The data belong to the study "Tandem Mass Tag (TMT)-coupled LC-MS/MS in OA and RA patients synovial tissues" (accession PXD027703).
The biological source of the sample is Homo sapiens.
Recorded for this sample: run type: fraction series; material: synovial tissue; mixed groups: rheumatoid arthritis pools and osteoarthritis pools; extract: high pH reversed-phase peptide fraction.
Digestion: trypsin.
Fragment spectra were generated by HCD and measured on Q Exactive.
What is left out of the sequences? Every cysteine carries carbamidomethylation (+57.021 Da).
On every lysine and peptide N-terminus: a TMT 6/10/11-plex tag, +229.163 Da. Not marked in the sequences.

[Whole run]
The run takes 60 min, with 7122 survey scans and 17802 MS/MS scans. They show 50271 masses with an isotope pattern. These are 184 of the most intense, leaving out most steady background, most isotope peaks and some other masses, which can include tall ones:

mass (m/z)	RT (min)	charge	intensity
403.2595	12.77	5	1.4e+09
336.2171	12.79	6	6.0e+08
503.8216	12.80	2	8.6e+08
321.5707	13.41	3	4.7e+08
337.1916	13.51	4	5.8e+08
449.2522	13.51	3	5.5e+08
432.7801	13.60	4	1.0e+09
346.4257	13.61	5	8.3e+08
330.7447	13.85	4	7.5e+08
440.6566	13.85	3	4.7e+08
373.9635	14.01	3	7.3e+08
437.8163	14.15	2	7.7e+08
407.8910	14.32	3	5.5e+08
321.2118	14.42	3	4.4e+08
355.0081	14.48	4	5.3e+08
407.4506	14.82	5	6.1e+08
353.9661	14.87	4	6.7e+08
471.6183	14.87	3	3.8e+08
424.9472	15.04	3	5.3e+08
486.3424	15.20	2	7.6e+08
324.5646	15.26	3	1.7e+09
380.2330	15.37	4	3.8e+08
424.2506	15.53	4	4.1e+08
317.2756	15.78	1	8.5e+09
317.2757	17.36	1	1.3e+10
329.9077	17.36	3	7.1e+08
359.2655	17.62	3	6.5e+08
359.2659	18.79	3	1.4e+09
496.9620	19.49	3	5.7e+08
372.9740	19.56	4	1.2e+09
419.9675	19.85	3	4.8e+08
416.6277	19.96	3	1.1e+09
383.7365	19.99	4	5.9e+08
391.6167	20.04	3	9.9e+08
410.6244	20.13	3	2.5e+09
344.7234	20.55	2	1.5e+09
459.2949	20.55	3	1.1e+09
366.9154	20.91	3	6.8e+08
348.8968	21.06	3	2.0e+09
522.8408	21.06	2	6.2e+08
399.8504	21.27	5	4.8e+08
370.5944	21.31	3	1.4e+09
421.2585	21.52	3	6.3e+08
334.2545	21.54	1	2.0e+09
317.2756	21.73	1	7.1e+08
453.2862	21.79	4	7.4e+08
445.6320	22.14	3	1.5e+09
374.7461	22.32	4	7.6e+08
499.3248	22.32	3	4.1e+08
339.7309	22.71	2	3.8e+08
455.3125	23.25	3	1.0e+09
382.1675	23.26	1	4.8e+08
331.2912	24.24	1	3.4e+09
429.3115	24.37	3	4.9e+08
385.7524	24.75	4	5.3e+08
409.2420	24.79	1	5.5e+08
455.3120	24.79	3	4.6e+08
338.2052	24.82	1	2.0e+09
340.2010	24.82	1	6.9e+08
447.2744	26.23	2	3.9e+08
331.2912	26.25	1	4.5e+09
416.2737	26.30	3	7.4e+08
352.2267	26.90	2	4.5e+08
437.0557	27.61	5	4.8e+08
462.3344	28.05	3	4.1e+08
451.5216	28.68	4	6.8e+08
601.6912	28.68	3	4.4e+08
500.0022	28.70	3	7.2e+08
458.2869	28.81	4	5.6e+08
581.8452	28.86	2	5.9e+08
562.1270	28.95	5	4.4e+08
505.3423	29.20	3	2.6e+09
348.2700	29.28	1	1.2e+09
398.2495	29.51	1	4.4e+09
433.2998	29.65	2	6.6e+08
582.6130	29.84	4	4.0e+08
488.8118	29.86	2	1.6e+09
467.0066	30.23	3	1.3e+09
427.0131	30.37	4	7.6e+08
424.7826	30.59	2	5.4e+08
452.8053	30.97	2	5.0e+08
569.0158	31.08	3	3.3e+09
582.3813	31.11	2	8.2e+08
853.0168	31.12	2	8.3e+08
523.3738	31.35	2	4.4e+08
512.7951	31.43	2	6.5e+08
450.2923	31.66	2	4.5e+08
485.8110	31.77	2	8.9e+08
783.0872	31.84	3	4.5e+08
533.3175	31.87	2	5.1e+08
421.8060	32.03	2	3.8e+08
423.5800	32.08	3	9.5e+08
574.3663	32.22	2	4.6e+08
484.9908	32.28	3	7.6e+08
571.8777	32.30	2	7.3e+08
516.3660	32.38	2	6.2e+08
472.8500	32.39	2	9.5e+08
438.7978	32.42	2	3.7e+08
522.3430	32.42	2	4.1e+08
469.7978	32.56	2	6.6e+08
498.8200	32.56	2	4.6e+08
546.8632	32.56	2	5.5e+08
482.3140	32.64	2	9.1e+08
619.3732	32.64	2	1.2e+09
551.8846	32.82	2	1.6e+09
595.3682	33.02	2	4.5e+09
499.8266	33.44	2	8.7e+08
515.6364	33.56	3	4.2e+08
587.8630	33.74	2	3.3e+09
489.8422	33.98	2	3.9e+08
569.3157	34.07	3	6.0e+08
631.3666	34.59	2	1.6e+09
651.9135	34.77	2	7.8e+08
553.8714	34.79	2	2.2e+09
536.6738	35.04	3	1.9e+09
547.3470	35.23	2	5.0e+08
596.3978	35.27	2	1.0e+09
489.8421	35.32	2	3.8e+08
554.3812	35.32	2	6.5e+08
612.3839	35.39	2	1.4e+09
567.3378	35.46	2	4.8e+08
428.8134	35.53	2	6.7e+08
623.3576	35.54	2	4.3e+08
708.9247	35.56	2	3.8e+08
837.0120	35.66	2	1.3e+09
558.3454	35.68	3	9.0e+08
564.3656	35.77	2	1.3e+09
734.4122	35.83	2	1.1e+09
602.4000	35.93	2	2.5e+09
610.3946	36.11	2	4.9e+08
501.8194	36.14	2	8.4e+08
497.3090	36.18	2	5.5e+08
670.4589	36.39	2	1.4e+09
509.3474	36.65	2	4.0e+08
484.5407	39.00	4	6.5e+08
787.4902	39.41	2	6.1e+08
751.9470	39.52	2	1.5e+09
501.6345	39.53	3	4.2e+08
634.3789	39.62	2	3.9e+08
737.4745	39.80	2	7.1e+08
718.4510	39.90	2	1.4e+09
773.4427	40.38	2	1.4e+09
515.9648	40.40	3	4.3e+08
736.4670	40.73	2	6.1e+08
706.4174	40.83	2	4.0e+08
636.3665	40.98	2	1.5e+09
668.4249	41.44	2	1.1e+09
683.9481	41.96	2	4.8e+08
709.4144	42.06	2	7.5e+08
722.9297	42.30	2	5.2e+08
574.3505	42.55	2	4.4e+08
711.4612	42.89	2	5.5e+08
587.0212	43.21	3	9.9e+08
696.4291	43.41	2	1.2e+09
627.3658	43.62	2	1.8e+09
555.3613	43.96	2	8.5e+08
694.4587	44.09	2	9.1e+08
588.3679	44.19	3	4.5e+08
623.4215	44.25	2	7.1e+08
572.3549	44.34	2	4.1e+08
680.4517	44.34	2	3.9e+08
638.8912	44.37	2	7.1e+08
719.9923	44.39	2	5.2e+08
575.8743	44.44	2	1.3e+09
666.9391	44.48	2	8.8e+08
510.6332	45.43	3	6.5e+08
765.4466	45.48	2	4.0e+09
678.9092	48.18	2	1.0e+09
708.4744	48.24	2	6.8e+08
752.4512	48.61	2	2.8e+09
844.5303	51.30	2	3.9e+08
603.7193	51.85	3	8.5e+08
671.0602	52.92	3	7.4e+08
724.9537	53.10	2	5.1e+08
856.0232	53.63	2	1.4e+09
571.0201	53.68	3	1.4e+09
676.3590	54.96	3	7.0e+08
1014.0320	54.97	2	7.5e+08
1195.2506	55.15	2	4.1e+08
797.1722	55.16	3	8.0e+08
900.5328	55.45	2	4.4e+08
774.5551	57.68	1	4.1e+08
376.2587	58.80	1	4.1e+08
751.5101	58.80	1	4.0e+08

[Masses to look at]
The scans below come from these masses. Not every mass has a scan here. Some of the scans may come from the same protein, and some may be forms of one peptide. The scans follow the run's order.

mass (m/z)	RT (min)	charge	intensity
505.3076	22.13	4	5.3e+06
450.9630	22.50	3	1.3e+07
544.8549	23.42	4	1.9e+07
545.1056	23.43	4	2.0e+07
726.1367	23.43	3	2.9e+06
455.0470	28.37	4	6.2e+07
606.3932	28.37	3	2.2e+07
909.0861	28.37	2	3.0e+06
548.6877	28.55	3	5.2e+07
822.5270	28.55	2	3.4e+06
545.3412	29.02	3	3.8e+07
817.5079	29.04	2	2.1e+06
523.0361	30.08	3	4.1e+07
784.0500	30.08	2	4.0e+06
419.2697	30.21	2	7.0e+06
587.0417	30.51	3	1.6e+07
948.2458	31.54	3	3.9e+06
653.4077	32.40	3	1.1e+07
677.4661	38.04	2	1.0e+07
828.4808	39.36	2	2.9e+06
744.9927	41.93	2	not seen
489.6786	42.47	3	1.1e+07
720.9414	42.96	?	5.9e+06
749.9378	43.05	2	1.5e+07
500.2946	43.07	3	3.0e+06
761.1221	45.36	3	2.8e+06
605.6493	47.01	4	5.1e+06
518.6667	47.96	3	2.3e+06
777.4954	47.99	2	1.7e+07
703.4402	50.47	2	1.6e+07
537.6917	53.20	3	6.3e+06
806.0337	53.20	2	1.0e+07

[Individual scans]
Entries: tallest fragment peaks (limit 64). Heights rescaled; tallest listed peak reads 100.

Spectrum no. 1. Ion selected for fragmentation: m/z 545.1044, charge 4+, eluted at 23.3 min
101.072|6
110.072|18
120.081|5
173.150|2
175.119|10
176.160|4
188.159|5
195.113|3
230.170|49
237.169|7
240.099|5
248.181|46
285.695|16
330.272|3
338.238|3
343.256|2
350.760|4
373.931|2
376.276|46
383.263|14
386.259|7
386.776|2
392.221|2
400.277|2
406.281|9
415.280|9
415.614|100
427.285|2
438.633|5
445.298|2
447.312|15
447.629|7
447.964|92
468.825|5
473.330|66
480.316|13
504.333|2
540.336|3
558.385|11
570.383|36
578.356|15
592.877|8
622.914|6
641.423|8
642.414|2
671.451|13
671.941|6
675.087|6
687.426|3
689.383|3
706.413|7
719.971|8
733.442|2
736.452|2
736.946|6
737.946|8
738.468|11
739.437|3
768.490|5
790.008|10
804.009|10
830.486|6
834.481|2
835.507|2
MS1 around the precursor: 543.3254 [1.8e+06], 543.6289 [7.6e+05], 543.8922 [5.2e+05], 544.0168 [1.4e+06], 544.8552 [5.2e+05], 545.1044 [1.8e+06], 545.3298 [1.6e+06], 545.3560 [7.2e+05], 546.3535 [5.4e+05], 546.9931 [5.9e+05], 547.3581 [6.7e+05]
Annotated peaks: 195.11 = int(PP); 230.17 = tag ion; 237.17 = y2(2+); 285.70 = y3(2+); 343.26 = b1; 350.76 = b2(2+); 376.28 = y1; 383.26 = b6(3+); 415.61 = b7(3+); 447.96 = b8(3+); 468.83 = b4-NH3(2+); 473.33 = y2; 480.32 = b9(3+); 570.38 = y3; 622.91 = b7(2+); 641.42 = y4; 671.45 = b8(2+); 719.97 = b9(2+); 738.47 = y5; 768.49 = b10(2+); 804.01 = b11(2+)
Candidate sequences:
* LKPRPPPPPPAPPK isolated at M+1 (prob. 0.99)
Source protein: Titin (TTN, Q8WZ42)

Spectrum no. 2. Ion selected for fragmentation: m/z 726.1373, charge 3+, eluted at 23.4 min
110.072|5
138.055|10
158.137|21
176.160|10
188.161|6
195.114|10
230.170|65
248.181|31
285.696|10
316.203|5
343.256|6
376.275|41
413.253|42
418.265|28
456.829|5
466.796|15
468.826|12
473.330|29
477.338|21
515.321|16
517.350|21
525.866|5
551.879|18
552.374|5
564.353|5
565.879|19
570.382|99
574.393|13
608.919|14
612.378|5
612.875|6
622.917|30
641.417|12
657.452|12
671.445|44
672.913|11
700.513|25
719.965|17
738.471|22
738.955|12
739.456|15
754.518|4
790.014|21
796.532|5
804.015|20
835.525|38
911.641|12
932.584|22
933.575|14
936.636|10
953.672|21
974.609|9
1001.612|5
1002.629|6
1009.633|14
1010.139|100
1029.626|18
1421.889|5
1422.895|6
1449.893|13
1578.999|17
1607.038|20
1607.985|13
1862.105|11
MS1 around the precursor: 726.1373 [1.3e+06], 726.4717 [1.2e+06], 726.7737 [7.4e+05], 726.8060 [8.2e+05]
Annotated peaks: 195.11 = int(PP); 230.17 = tag ion; 285.70 = y3(2+); 343.26 = b1; 376.28 = y1; 418.27 = y6(2+); 466.80 = y7(2+); 468.83 = b4-NH3(2+); 473.33 = y2; 477.34 = b4(2+); 515.32 = y8(2+); 517.35 = b5-NH3(2+); 525.87 = b5(2+); 552.37 = y3-H2O; 565.88 = b6-NH3(2+); 570.38 = y3; 574.39 = b6(2+); 612.38 = y10(2+); 612.88 = y10(2+) iso1; 622.92 = b7(2+); 641.42 = y4; 671.45 = b8(2+); 700.51 = b2; 719.97 = b9(2+); 738.47 = y5; 738.96 = y12(2+); 739.46 = y12(2+) iso1; 804.02 = b11(2+); 835.53 = y6; 932.58 = y7; 936.64 = b4-NH3; 953.67 = b4; 1029.63 = y8; 1421.89 = b9-NH3; 1422.90 = b9-NH3 iso1; 1607.04 = b11
Candidate sequences:
* LKPRPPPPPPAPPK (prob. 0.99)
Source protein: Titin (TTN, Q8WZ42)

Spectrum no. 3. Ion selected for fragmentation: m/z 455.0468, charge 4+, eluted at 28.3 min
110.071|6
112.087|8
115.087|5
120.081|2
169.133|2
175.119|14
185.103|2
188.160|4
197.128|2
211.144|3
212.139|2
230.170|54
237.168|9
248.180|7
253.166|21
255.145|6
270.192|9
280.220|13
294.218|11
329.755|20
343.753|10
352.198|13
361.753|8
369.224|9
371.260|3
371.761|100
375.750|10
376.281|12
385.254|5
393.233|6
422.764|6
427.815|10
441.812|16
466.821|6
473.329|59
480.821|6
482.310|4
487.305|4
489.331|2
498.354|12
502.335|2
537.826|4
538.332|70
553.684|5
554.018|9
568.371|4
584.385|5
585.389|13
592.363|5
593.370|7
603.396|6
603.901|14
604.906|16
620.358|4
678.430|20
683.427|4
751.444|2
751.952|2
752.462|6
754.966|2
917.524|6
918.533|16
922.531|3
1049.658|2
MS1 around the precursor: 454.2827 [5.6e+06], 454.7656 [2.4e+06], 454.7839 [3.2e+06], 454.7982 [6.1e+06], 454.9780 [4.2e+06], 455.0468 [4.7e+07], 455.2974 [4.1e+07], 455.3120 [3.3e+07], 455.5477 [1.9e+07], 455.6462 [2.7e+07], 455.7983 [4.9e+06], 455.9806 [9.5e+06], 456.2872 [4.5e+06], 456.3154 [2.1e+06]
Annotated peaks: 112.09 = imm(R-NH3); 230.17 = tag ion; 237.17 = y2(2+); 371.76 = y4(2+); 375.75 = b2(2+); 393.23 = b1; 473.33 = y2; 480.82 = b4(2+); 538.33 = b5(2+); 683.43 = int(KPLD)
Candidate sequences:
* YKPLDLRPK (prob. 0.99)
Source protein: Large ribosomal subunit protein uL29 (RPL35, P42766)

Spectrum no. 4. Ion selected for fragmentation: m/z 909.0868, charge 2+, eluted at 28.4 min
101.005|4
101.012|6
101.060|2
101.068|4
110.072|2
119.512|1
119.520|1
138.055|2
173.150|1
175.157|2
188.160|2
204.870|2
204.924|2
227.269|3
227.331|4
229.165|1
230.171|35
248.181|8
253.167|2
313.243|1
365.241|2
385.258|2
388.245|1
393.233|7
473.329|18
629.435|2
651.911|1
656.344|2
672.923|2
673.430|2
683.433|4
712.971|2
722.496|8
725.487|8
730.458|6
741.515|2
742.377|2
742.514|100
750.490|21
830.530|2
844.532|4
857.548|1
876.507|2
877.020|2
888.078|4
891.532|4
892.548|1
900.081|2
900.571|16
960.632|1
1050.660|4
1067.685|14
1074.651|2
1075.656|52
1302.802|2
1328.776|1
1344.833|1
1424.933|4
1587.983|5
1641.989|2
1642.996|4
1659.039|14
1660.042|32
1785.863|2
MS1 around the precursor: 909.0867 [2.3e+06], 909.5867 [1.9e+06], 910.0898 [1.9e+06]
Annotated peaks: 230.17 = tag ion; 365.24 = a1; 393.23 = b1; 473.33 = y2; 629.44 = y3; 672.92 = b7(2+); 673.43 = b7(2+) iso1; 683.43 = int(KPLD); 712.97 = y8(2+); 722.50 = a2; 725.49 = y4-NH3; 742.51 = y4; 750.49 = b2; 857.55 = y5; 900.08 = parent-H2O(2+); 900.57 = parent-NH3(2+); 960.63 = b4; 1050.66 = y7-NH3; 1067.69 = y7; 1075.66 = b5; 1344.83 = b7; 1424.93 = y8
Candidate sequences:
* YKPLDLRPK (prob. 0.99)
Source protein: Large ribosomal subunit protein uL29 (RPL35, P42766)

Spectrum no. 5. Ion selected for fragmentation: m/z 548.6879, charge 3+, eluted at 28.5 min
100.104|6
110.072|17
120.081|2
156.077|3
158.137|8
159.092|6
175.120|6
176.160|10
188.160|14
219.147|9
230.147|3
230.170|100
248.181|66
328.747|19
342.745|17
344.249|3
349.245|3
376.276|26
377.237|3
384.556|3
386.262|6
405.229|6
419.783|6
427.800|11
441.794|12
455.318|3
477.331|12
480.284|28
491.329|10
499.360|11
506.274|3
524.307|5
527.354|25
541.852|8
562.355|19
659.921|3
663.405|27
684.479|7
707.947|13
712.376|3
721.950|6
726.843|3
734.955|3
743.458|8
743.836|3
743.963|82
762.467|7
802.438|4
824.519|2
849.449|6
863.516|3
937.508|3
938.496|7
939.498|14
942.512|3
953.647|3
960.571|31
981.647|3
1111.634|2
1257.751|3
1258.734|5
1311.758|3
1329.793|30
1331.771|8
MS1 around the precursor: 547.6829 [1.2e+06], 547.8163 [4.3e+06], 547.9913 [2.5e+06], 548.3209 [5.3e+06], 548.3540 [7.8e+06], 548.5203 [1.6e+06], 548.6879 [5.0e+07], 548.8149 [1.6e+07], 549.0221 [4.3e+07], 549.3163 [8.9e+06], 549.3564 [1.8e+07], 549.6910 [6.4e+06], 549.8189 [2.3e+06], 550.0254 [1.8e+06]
Annotated peaks: 159.09 = imm(W); 230.17 = tag ion; 342.75 = b2(2+); 376.28 = y1; 441.79 = b4(2+); 491.33 = b5(2+); 541.85 = b6(2+); 562.36 = y2; 663.41 = y3; 684.48 = b2; 762.47 = y4; 863.52 = y5; 960.57 = y6; 981.65 = b5
Candidate sequences:
* PKPTVTWK (prob. 0.99)
Source protein: Titin (TTN, Q8WZ42)

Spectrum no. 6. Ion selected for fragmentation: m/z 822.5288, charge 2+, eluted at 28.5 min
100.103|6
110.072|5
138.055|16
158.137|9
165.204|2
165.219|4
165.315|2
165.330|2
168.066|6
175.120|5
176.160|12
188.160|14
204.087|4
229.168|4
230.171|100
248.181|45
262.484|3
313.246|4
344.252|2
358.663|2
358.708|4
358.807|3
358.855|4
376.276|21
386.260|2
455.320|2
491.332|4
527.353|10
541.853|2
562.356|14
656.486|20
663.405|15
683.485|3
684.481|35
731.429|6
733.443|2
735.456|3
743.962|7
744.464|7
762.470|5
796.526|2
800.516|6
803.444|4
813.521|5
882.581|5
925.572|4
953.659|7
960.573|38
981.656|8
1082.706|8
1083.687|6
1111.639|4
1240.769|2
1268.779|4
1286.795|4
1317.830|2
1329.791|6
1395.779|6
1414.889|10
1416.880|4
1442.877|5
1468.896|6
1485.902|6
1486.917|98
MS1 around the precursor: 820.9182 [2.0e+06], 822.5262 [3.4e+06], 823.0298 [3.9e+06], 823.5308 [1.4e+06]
The same neutral mass as scan 5, at another charge and at about the same time. Shared peaks include that scan's b5, b5(2+), b6(2+), y1, y2, y3, y4 and y6.
Annotated peaks: 230.17 = tag ion; 376.28 = y1; 491.33 = b5(2+); 541.85 = b6(2+); 562.36 = y2; 656.49 = a2; 663.41 = y3; 684.48 = b2; 744.46 = y4-H2O; 762.47 = y4; 813.52 = parent-H2O(2+); 882.58 = b4; 953.66 = a5; 960.57 = y6; 981.66 = b5; 1082.71 = b6; 1268.78 = b7; 1317.83 = y7
Candidate sequences:
* PKPTVTWK (prob. 0.99)
Source protein: Titin (TTN, Q8WZ42)

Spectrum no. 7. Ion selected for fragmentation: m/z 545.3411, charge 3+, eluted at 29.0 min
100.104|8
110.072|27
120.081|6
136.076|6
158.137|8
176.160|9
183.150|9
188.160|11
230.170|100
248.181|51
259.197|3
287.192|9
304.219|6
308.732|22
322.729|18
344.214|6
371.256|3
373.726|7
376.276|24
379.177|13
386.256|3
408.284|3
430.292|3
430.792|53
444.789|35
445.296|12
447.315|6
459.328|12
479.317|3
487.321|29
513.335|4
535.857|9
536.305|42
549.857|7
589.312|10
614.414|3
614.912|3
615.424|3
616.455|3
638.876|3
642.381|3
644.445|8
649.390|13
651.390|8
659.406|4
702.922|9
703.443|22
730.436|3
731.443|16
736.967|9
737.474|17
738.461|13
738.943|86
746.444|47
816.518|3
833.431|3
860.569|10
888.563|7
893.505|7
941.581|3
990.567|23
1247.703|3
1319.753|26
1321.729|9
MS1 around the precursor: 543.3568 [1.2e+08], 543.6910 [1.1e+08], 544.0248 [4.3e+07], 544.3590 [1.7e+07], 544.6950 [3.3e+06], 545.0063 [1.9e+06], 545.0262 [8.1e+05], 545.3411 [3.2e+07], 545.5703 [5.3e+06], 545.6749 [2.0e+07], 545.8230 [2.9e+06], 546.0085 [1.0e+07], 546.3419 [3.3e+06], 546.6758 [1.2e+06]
Annotated peaks: 120.08 = imm(F); 230.17 = tag ion; 259.20 = a1; 287.19 = b1; 322.73 = b2(2+); 371.26 = b3(2+); 373.73 = y4(2+); 376.28 = y1; 444.79 = b4(2+); 536.31 = y2; 549.86 = b6(2+); 616.46 = a2; 644.45 = b2; 649.39 = y3; 746.44 = y4; 888.56 = b4; 893.51 = y5; 990.57 = y6
Candidate sequences:
* GKPFPICK (prob. 0.99)
Source protein: Titin (TTN, Q8WZ42)

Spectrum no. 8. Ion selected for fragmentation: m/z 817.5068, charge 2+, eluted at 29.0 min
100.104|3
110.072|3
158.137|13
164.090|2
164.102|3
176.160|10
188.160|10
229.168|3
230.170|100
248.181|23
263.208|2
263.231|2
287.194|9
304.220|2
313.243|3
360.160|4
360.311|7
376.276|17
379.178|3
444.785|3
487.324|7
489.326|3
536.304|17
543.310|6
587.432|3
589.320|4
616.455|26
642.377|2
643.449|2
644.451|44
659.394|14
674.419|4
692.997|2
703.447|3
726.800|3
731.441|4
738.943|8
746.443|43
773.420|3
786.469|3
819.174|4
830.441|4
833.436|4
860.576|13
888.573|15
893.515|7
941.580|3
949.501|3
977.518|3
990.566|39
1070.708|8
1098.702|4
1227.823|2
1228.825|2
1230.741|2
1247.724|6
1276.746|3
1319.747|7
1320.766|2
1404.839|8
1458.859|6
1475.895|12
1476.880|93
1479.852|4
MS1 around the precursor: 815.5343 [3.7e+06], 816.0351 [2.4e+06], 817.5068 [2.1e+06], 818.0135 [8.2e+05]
Same neutral mass as scan 7, at another charge and at about the same time. The peaks in common include that scan's b2, b4, b4(2+), y1, y2, y4, y5 and y6.
Annotated peaks: 230.17 = tag ion; 287.19 = b1; 376.28 = y1; 444.79 = b4(2+); 536.30 = y2; 616.46 = a2; 644.45 = b2; 674.42 = y7(2+); 746.44 = y4; 860.58 = a4; 888.57 = b4; 893.52 = y5; 990.57 = y6; 1070.71 = a6; 1098.70 = b6
Candidate sequences:
* GKPFPICK (prob. 0.99)
Source protein: Titin (TTN, Q8WZ42)

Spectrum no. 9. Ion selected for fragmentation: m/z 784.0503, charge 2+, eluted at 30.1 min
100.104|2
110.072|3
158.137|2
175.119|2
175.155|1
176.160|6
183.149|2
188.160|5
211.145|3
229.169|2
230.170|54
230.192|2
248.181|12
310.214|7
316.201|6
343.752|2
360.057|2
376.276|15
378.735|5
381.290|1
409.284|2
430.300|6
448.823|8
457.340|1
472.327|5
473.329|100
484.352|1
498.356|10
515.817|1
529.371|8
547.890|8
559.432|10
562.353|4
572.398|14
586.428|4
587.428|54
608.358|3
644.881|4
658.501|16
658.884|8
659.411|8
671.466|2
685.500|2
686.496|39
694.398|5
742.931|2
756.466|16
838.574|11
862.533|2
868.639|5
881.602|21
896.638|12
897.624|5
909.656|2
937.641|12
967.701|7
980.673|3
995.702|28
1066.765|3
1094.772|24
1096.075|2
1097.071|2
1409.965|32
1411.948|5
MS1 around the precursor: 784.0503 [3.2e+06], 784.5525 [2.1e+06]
Annotated peaks: 183.15 = int(PL-CO); 211.15 = int(PL); 230.17 = tag ion; 310.21 = int(VPL); 376.28 = y1; 409.28 = int(VPLV); 448.82 = b4(2+); 473.33 = y2; 498.36 = b5(2+); 547.89 = b6(2+); 559.43 = a1; 572.40 = y3; 587.43 = b1; 658.50 = a2; 671.47 = y4; 686.50 = b2; 868.64 = a4; 881.60 = y6; 896.64 = b4; 967.70 = a5; 980.67 = y7; 995.70 = b5; 1094.77 = b6
Candidate sequences:
* KVPLVVPK (prob. 0.99)
Source protein: Titin (TTN, Q8WZ42)

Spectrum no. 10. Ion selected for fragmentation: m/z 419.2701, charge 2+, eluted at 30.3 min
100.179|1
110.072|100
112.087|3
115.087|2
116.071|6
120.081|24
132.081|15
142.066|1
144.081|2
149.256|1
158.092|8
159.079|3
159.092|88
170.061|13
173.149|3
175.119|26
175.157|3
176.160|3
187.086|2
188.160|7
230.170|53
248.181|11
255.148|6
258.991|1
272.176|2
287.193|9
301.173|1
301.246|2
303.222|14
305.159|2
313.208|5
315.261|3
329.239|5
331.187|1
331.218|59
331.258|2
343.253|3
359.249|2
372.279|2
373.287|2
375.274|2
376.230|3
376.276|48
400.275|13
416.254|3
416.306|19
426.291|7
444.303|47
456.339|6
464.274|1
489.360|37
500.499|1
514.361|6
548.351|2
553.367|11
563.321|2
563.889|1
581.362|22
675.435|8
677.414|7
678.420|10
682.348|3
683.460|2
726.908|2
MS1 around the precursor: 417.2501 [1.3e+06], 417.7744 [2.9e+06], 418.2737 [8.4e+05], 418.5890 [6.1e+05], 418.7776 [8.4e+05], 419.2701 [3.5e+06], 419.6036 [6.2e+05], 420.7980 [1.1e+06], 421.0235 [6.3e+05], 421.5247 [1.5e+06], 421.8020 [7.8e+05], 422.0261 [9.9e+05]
Annotated peaks: no ion series assigned
Candidate sequences: unidentified

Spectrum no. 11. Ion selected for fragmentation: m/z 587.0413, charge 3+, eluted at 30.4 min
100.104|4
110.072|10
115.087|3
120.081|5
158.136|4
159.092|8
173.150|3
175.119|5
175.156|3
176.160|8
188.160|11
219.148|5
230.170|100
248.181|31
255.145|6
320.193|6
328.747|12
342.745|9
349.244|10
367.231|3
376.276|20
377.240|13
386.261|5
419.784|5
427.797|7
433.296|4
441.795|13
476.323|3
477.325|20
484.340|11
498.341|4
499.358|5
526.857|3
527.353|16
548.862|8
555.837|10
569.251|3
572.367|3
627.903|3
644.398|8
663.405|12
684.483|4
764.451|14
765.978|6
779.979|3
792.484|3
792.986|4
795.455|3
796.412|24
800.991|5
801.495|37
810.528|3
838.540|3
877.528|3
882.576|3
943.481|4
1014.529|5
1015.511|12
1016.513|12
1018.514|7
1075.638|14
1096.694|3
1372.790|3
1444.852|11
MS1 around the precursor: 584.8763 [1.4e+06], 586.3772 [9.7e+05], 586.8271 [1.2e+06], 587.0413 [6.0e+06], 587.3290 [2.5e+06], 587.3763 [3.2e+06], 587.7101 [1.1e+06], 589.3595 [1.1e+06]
Annotated peaks: 159.09 = imm(W); 230.17 = tag ion; 342.75 = b2(2+); 376.28 = y1; 441.80 = b4(2+); 477.33 = y2; 498.34 = b5(2+); 548.86 = b6(2+); 663.41 = y3; 684.48 = b2; 764.45 = y4; 877.53 = y5; 882.58 = b4; 1075.64 = y7
Candidate sequences:
* PKPTITWTK (prob. 0.99)
Source protein: Titin (TTN, Q8WZ42)

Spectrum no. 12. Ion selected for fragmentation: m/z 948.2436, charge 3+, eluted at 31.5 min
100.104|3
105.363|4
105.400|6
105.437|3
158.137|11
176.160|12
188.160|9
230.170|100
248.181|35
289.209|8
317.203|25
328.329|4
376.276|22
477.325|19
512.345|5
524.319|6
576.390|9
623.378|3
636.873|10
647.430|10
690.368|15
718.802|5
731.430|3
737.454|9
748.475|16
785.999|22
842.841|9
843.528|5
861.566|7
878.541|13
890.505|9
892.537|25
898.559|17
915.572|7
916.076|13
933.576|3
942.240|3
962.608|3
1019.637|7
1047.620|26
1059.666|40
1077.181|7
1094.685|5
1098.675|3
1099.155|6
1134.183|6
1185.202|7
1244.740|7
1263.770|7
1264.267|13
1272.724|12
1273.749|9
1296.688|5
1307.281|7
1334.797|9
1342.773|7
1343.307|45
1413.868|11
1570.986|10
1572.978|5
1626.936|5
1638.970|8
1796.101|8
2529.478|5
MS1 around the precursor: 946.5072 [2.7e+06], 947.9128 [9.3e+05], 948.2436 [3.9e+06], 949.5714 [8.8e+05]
Annotated peaks: 230.17 = tag ion; 289.21 = a1; 317.20 = b1; 376.28 = y1; 477.33 = y2; 524.32 = b5(2+); 576.39 = y3; 636.87 = b8(2+); 647.43 = y4; 690.37 = b4; 731.43 = int(PFEK); 737.45 = int(PGAPGK); 748.48 = y5; 786.00 = y11(2+); 861.57 = y6; 892.54 = b11(2+); 898.56 = y14(2+); 942.24 = parent-H2O(3+); 962.61 = y7; 1047.62 = b5; 1059.67 = y8; 1077.18 = y15(2+); 1134.18 = b16(2+); 1244.74 = a8; 1263.77 = y18(2+); 1264.27 = y18(2+) iso1; 1272.72 = b8; 1570.99 = y11; 1796.10 = y14
Candidate sequences:
* SPFEKPGAPGKPTITAVTK (prob. 0.99)
Source protein: Titin (TTN, Q8WZ42)

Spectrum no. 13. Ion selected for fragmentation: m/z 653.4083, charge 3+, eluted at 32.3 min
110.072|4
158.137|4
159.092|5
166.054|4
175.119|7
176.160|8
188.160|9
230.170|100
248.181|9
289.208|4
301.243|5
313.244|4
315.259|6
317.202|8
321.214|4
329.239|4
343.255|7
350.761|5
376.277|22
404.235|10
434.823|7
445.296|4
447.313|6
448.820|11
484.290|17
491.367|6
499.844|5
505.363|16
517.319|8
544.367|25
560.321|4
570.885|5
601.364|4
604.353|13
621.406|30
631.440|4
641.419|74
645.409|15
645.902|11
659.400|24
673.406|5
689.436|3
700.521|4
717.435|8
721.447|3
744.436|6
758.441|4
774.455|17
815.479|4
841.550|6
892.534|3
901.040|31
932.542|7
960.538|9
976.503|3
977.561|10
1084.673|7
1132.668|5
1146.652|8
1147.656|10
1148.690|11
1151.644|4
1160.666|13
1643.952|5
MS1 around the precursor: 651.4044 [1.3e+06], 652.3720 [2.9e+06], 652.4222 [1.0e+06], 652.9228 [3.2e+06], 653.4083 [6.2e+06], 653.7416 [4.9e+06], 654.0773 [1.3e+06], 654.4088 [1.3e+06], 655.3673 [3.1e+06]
Annotated peaks: 159.09 = imm(W); 230.17 = tag ion; 289.21 = a1; 317.20 = b1; 321.21 = y4(2+); 376.28 = y1; 404.24 = b2; 447.31 = y2; 499.84 = y5(2+); 517.32 = b3; 544.37 = y3; 601.36 = int(GWK); 604.35 = b4; 641.42 = y4; 659.40 = b8(2+); 689.44 = a5; 717.44 = b5; 721.45 = y9(2+); 774.46 = b6; 932.54 = a7; 960.54 = b7
Candidate sequences:
* SSISLGWKPPAK (prob. 0.99)
Source protein: Titin (TTN, Q8WZ42)

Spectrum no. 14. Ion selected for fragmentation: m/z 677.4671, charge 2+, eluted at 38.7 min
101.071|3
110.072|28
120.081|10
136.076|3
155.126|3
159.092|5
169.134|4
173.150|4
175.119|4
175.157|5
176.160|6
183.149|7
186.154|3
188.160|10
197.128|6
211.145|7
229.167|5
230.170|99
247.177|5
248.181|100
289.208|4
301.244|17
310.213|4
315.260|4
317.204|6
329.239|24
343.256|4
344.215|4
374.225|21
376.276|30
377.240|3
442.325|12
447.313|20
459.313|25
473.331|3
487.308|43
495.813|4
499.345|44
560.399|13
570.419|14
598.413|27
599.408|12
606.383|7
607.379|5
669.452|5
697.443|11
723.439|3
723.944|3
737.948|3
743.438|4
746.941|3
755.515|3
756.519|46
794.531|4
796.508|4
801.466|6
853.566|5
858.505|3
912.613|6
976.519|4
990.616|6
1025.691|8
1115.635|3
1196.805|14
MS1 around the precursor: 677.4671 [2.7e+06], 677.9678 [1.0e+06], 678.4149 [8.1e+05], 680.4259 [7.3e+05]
Annotated peaks: 230.17 = tag ion; 301.24 = a1; 310.21 = int(PVI); 329.24 = b1; 376.28 = y1; 442.33 = b2; 447.31 = y2; 499.35 = b3; 560.40 = y3; 570.42 = a4; 598.41 = b4; 756.52 = y5; 794.53 = b6; 912.61 = y7; 1025.69 = y8
Candidate sequences:
* VLGVPVIAK (prob. 0.99)
Source protein: Titin (TTN, Q8WZ42)

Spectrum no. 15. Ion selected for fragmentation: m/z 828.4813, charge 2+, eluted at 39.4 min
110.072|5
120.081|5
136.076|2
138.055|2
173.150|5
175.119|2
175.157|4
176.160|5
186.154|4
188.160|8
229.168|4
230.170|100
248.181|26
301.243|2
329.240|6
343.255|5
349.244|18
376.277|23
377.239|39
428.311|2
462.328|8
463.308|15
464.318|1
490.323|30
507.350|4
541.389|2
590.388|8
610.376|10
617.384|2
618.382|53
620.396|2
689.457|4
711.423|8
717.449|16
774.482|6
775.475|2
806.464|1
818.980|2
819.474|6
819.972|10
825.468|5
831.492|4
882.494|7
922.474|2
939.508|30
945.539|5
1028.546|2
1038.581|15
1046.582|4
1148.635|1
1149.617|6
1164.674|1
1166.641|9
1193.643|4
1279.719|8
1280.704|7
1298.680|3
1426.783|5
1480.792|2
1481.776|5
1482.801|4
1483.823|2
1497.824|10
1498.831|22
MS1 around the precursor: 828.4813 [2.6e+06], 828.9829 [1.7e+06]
Annotated peaks: 120.08 = imm(F); 230.17 = tag ion; 349.24 = a1; 376.28 = y1; 377.24 = b1; 462.33 = a2; 463.31 = y2; 490.32 = b2; 590.39 = a3; 610.38 = y3; 618.38 = b3; 689.46 = a4; 711.42 = y4; 717.45 = b4; 774.48 = b5; 819.47 = parent-H2O(2+); 819.97 = parent-NH3(2+); 825.47 = y5; 831.49 = b6; 882.49 = y6; 922.47 = y7-NH3; 939.51 = y7; 945.54 = b7; 1038.58 = y8; 1046.58 = b8; 1148.64 = y9-H2O; 1149.62 = y9-NH3; 1166.64 = y9; 1193.64 = b9; 1279.72 = y10
Candidate sequences:
* FLQVGGNTFSK (prob. 0.99)
Source protein: Tyrosine-protein kinase HCK (HCK, P08631)

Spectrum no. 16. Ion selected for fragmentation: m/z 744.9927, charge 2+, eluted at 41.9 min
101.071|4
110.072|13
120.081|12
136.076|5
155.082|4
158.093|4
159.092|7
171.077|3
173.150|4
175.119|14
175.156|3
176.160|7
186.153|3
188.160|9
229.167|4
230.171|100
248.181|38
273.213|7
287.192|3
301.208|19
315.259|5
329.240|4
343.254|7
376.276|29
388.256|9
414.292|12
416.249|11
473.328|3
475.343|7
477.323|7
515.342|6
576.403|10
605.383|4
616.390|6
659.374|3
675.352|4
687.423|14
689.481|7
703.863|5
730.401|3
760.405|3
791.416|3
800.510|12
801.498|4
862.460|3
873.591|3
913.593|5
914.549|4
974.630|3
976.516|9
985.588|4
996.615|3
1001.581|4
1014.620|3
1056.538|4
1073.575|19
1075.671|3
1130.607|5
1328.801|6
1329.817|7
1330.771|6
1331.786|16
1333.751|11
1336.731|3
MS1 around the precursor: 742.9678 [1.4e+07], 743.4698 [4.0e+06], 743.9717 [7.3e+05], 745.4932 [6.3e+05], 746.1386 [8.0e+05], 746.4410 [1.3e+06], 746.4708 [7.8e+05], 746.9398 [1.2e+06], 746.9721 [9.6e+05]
Annotated peaks: 230.17 = tag ion; 273.21 = a1; 301.21 = b1; 376.28 = y1; 414.29 = b2; 475.34 = y2; 515.34 = b3; 616.39 = b4; 687.42 = b5; 689.48 = y4; 800.51 = b6; 873.59 = y6; 913.59 = b7; 974.63 = y7; 996.62 = b8-H2O; 1014.62 = b8; 1075.67 = y8
Candidate sequences:
* AITTAILTVK (prob. 0.99)
Source protein: Titin (TTN, Q8WZ42)

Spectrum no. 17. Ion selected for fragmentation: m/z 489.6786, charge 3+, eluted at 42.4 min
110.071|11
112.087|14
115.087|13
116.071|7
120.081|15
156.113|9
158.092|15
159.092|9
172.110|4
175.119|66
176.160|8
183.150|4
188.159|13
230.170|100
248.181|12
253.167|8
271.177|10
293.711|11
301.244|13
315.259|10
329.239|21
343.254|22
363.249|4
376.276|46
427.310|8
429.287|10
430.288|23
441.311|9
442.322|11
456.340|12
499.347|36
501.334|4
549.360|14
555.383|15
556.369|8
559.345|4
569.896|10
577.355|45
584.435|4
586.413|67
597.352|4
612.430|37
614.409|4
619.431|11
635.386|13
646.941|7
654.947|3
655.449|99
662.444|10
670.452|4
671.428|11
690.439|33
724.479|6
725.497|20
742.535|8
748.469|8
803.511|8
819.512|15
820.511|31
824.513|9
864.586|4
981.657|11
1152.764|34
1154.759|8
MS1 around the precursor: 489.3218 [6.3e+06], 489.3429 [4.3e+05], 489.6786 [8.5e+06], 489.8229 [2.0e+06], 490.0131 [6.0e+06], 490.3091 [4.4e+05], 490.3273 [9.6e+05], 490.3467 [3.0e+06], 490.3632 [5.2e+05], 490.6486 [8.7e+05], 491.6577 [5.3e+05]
Annotated peaks: 112.09 = imm(R-NH3); 230.17 = tag ion; 293.71 = y3(2+); 301.24 = a1; 329.24 = b1; 363.25 = y4-NH3(2+); 376.28 = y1; 441.31 = b6(2+); 442.32 = b2; 499.35 = b3; 569.90 = y8(2+); 584.44 = a4; 586.41 = y3; 612.43 = b4; 864.59 = b6-NH3
Candidate sequences:
* VIGLLRPLK (prob. 0.99)
Source protein: Titin (TTN, Q8WZ42)

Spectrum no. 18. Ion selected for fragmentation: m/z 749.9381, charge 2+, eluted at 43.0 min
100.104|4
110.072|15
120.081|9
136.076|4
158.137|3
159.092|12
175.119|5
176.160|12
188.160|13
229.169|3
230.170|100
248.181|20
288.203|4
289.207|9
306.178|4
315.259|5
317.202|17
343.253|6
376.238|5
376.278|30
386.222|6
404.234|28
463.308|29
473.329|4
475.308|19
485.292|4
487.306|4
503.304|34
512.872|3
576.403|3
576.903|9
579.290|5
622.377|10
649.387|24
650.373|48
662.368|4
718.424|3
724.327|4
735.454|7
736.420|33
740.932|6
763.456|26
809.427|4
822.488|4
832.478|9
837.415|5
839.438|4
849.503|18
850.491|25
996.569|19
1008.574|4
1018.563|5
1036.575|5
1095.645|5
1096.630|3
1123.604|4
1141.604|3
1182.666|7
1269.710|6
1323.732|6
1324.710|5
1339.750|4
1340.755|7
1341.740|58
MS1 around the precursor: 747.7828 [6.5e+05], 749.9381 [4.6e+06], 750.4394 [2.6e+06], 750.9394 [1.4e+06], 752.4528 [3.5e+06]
Annotated peaks: 120.08 = imm(F); 159.09 = imm(W); 230.17 = tag ion; 289.21 = a1; 317.20 = b1; 376.24 = a2; 376.28 = y1; 386.22 = b2-H2O; 404.23 = b2; 463.31 = y2; 475.31 = a3; 485.29 = b3-H2O; 503.30 = b3; 622.38 = a4; 649.39 = y3; 650.37 = b4; 736.42 = y4; 740.93 = parent-H2O(2+); 763.46 = b5; 822.49 = a6; 832.48 = b6-H2O; 849.50 = y5; 850.49 = b6; 996.57 = y6; 1008.57 = a7; 1018.56 = b7-H2O; 1036.58 = b7; 1095.65 = y7; 1123.60 = b8; 1182.67 = y8
Candidate sequences:
* SSVFLSWSK (prob. 0.99)
Source protein: Titin (TTN, Q8WZ42)

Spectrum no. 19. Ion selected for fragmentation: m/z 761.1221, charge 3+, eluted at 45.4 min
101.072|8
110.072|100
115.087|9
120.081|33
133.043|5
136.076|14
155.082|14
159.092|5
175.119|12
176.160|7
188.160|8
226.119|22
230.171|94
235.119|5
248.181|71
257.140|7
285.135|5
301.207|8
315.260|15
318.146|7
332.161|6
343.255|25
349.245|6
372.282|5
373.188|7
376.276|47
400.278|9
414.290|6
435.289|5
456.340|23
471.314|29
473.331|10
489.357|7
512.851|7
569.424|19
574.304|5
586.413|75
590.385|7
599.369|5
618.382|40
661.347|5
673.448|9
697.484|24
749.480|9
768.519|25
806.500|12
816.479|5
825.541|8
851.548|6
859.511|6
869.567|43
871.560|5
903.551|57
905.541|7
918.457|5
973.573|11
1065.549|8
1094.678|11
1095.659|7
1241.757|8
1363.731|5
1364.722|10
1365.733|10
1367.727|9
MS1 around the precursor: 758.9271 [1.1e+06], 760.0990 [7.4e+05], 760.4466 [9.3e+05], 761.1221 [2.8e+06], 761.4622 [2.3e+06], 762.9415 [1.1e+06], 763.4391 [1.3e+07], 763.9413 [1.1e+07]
Annotated peaks: 101.07 = imm(Q); 110.07 = imm(H); 120.08 = imm(F); 136.08 = imm(Y); 155.08 = int(PG); 226.12 = int(PQ); 230.17 = tag ion; 235.12 = int(HP); 257.14 = int(FH-CO); 285.14 = int(FH); 315.26 = a1; 318.15 = int(PGY); 343.26 = b1; 373.19 = int(PQF); 376.28 = y1; 456.34 = b2; 489.36 = y2; 569.42 = b3; 586.41 = y3; 697.48 = b4; 749.48 = y4; 768.52 = b5; 806.50 = y5; 869.57 = b6; 903.55 = y6; 1094.68 = b8; 1241.76 = b9
Candidate sequences:
* LLLQATPQFHPGYPLK (prob. 0.99)
Source protein: Titin (TTN, Q8WZ42)

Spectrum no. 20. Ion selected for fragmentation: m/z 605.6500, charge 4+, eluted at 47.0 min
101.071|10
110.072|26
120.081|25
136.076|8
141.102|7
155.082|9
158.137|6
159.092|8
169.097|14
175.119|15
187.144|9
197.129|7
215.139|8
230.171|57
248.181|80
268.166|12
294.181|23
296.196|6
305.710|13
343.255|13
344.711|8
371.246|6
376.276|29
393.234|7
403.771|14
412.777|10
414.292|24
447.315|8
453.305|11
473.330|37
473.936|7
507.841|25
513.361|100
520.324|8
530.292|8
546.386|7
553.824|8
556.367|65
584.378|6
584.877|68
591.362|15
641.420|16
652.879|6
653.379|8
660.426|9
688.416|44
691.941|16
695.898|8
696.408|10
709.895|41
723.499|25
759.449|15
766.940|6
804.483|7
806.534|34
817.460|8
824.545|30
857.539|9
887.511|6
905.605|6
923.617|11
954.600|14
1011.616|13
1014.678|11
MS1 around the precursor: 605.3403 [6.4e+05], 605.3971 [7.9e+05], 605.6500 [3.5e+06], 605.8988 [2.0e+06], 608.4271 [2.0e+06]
Annotated peaks: 155.08 = int(GP); 187.14 = int(IT-CO); 197.13 = int(VP); 215.14 = int(IT); 230.17 = tag ion; 268.17 = int(AVP); 343.26 = b1; 371.25 = y6(3+); 376.28 = y1; 414.29 = b2; 473.33 = y2; 507.84 = y5(2+); 513.36 = b3; 556.37 = y6(2+); 584.88 = y7(2+); 641.42 = y8(2+); 691.94 = y9(2+); 723.50 = b5; 806.53 = b6-H2O; 824.55 = b6; 905.61 = b7-H2O; 923.62 = b7; 1014.68 = y5
Candidate sequences:
* IAVPITVITLGPPSKPK isolated at M+1 (prob. 0.99)
Source protein: Titin (TTN, Q8WZ42)

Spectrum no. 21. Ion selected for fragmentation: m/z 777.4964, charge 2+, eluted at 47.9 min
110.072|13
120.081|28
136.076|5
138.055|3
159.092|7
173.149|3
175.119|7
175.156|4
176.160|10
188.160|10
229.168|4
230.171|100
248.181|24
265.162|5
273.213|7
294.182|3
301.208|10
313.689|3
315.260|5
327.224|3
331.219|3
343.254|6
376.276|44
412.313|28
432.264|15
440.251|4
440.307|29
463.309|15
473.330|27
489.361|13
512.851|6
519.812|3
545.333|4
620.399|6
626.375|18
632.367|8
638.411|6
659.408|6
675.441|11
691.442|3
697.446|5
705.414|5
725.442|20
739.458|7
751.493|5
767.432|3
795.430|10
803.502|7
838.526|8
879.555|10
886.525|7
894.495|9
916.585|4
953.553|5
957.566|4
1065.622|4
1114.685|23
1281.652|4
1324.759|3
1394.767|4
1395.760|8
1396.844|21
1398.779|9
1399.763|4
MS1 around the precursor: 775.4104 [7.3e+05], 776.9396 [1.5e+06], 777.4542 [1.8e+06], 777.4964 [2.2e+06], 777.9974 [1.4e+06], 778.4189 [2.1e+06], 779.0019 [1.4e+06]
Annotated peaks: 159.09 = imm(W); 230.17 = tag ion; 327.22 = b1; 376.28 = y1; 412.31 = a2; 440.25 = int(PTIQ); 440.31 = b2; 489.36 = y2; 620.40 = b4-H2O; 638.41 = b4; 675.44 = y3; 751.49 = b5; 803.50 = y4; 879.56 = b6; 916.59 = y5; 1065.62 = b7; 1114.69 = y7
Candidate sequences:
* PIPTIQWIK (prob. 0.99)
Source protein: Titin (TTN, Q8WZ42)

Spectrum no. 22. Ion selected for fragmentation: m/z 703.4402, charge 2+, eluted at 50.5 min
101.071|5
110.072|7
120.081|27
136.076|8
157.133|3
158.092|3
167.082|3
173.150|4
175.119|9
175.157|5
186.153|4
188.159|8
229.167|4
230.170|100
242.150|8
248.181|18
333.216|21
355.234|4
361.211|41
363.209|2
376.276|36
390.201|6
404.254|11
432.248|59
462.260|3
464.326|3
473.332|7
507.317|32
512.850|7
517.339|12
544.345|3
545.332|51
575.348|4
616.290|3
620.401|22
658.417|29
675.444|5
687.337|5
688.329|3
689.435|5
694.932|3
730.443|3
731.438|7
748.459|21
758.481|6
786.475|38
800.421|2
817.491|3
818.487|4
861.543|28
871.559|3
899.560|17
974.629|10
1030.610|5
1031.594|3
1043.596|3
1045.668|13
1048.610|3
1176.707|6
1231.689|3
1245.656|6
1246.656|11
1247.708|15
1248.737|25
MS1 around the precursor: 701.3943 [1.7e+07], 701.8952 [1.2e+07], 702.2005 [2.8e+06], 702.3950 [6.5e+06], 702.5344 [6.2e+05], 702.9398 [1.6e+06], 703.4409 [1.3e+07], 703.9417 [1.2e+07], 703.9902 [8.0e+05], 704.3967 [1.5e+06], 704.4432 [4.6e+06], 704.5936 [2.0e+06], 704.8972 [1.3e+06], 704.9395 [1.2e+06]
Annotated peaks: 101.07 = imm(Q); 230.17 = tag ion; 242.15 = int(LQ); 333.22 = a1; 355.23 = int(ILQ); 361.21 = b1; 376.28 = y1; 404.25 = a2; 432.25 = b2; 507.32 = y2; 517.34 = a3; 545.33 = b3; 620.40 = y3; 658.42 = b4; 694.93 = parent-NH3(2+); 731.44 = y4-NH3; 748.46 = y4; 758.48 = a5; 786.48 = b5; 861.54 = y5; 871.56 = a6; 899.56 = b6; 974.63 = y6; 1030.61 = b7; 1045.67 = y7
Candidate sequences:
* MAILQIMK (prob. 0.99)
Source protein: Transcription intermediary factor 1-beta (TRIM28, Q13263)

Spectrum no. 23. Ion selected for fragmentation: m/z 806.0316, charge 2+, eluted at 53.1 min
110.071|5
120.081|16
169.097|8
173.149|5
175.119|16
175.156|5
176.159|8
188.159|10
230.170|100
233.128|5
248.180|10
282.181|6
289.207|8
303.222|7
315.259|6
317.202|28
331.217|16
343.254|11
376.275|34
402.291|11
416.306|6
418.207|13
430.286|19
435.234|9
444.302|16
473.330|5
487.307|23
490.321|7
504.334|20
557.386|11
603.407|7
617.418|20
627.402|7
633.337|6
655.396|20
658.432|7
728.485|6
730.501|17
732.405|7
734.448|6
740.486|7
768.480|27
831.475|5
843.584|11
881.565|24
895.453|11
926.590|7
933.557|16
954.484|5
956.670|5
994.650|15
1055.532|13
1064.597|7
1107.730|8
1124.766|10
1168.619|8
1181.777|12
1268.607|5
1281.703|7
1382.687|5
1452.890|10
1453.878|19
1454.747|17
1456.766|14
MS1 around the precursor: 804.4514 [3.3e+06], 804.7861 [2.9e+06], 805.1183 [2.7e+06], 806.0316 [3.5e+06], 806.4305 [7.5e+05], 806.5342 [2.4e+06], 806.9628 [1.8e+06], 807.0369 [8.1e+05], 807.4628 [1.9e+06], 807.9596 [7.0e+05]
Annotated peaks: 230.17 = tag ion; 282.18 = int(PAL); 289.21 = a1; 317.20 = b1; 376.28 = y1; 402.29 = a2; 430.29 = b2; 487.31 = b3; 504.33 = y2; 617.42 = y3; 627.40 = a5; 655.40 = b5; 730.50 = y4; 740.49 = a6; 768.48 = b6; 843.58 = y5; 881.57 = b7; 956.67 = y6; 994.65 = b8; 1107.73 = b9; 1124.77 = y8; 1181.78 = y9
Candidate sequences:
* SLGPALLLLQK (prob. 0.99)
Source protein: Matrix metalloproteinase-9 (MMP9, P14780)

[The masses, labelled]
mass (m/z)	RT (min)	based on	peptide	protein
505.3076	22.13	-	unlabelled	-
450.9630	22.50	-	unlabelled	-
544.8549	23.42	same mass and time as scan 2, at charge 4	LKPRPPPPPPAPPK	TTN
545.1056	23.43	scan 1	LKPRPPPPPPAPPK isolated at M+1	TTN
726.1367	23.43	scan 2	LKPRPPPPPPAPPK	TTN
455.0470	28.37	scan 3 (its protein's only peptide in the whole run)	YKPLDLRPK	RPL35 (rests on one peptide)
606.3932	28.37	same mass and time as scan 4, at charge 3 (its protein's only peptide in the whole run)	YKPLDLRPK	RPL35 (rests on one peptide)
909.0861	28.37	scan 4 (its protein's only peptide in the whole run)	YKPLDLRPK	RPL35 (rests on one peptide)
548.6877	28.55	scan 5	PKPTVTWK	TTN
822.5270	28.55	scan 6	PKPTVTWK	TTN
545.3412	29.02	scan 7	GKPFPICK	TTN
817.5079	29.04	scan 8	GKPFPICK	TTN
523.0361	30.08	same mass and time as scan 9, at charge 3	KVPLVVPK	TTN
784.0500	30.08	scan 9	KVPLVVPK	TTN
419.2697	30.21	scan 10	unlabelled	-
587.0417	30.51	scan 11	PKPTITWTK	TTN
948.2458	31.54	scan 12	SPFEKPGAPGKPTITAVTK	TTN
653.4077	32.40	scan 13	SSISLGWKPPAK	TTN
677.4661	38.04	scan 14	VLGVPVIAK	TTN
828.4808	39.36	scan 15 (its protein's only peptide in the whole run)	FLQVGGNTFSK	HCK (rests on one peptide)
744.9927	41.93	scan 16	AITTAILTVK	TTN
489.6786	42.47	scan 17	VIGLLRPLK	TTN
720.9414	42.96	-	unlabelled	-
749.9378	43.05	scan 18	SSVFLSWSK	TTN
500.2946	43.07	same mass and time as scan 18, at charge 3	SSVFLSWSK	TTN
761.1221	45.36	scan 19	LLLQATPQFHPGYPLK	TTN
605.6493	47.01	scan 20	IAVPITVITLGPPSKPK isolated at M+1	TTN
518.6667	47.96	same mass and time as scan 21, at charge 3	PIPTIQWIK	TTN
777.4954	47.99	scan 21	PIPTIQWIK	TTN
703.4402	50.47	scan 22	MAILQIMK	TRIM28
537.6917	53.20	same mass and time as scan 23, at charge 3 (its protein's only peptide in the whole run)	SLGPALLLLQK	MMP9 (rests on one peptide)
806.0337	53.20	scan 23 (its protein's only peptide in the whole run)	SLGPALLLLQK	MMP9 (rests on one peptide)

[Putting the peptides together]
- Scans 1, 2, 5, 6, 7, 8, 9, 11, 12, 13, 14, 16, 17, 18, 19, 20 and 21: 14 peptides of Titin (TTN, Q8WZ42). These scans cover residues 11660-11667, 11804-11817, 12400-12409, 13122-13130, 16646-16657, 22020-22027, 23498-23506, 23779-23787, 24184-24192, 25225-25233, 28572-28588, 31089-31096, 31547-31562 and 31747-31765 of its 34350 residues.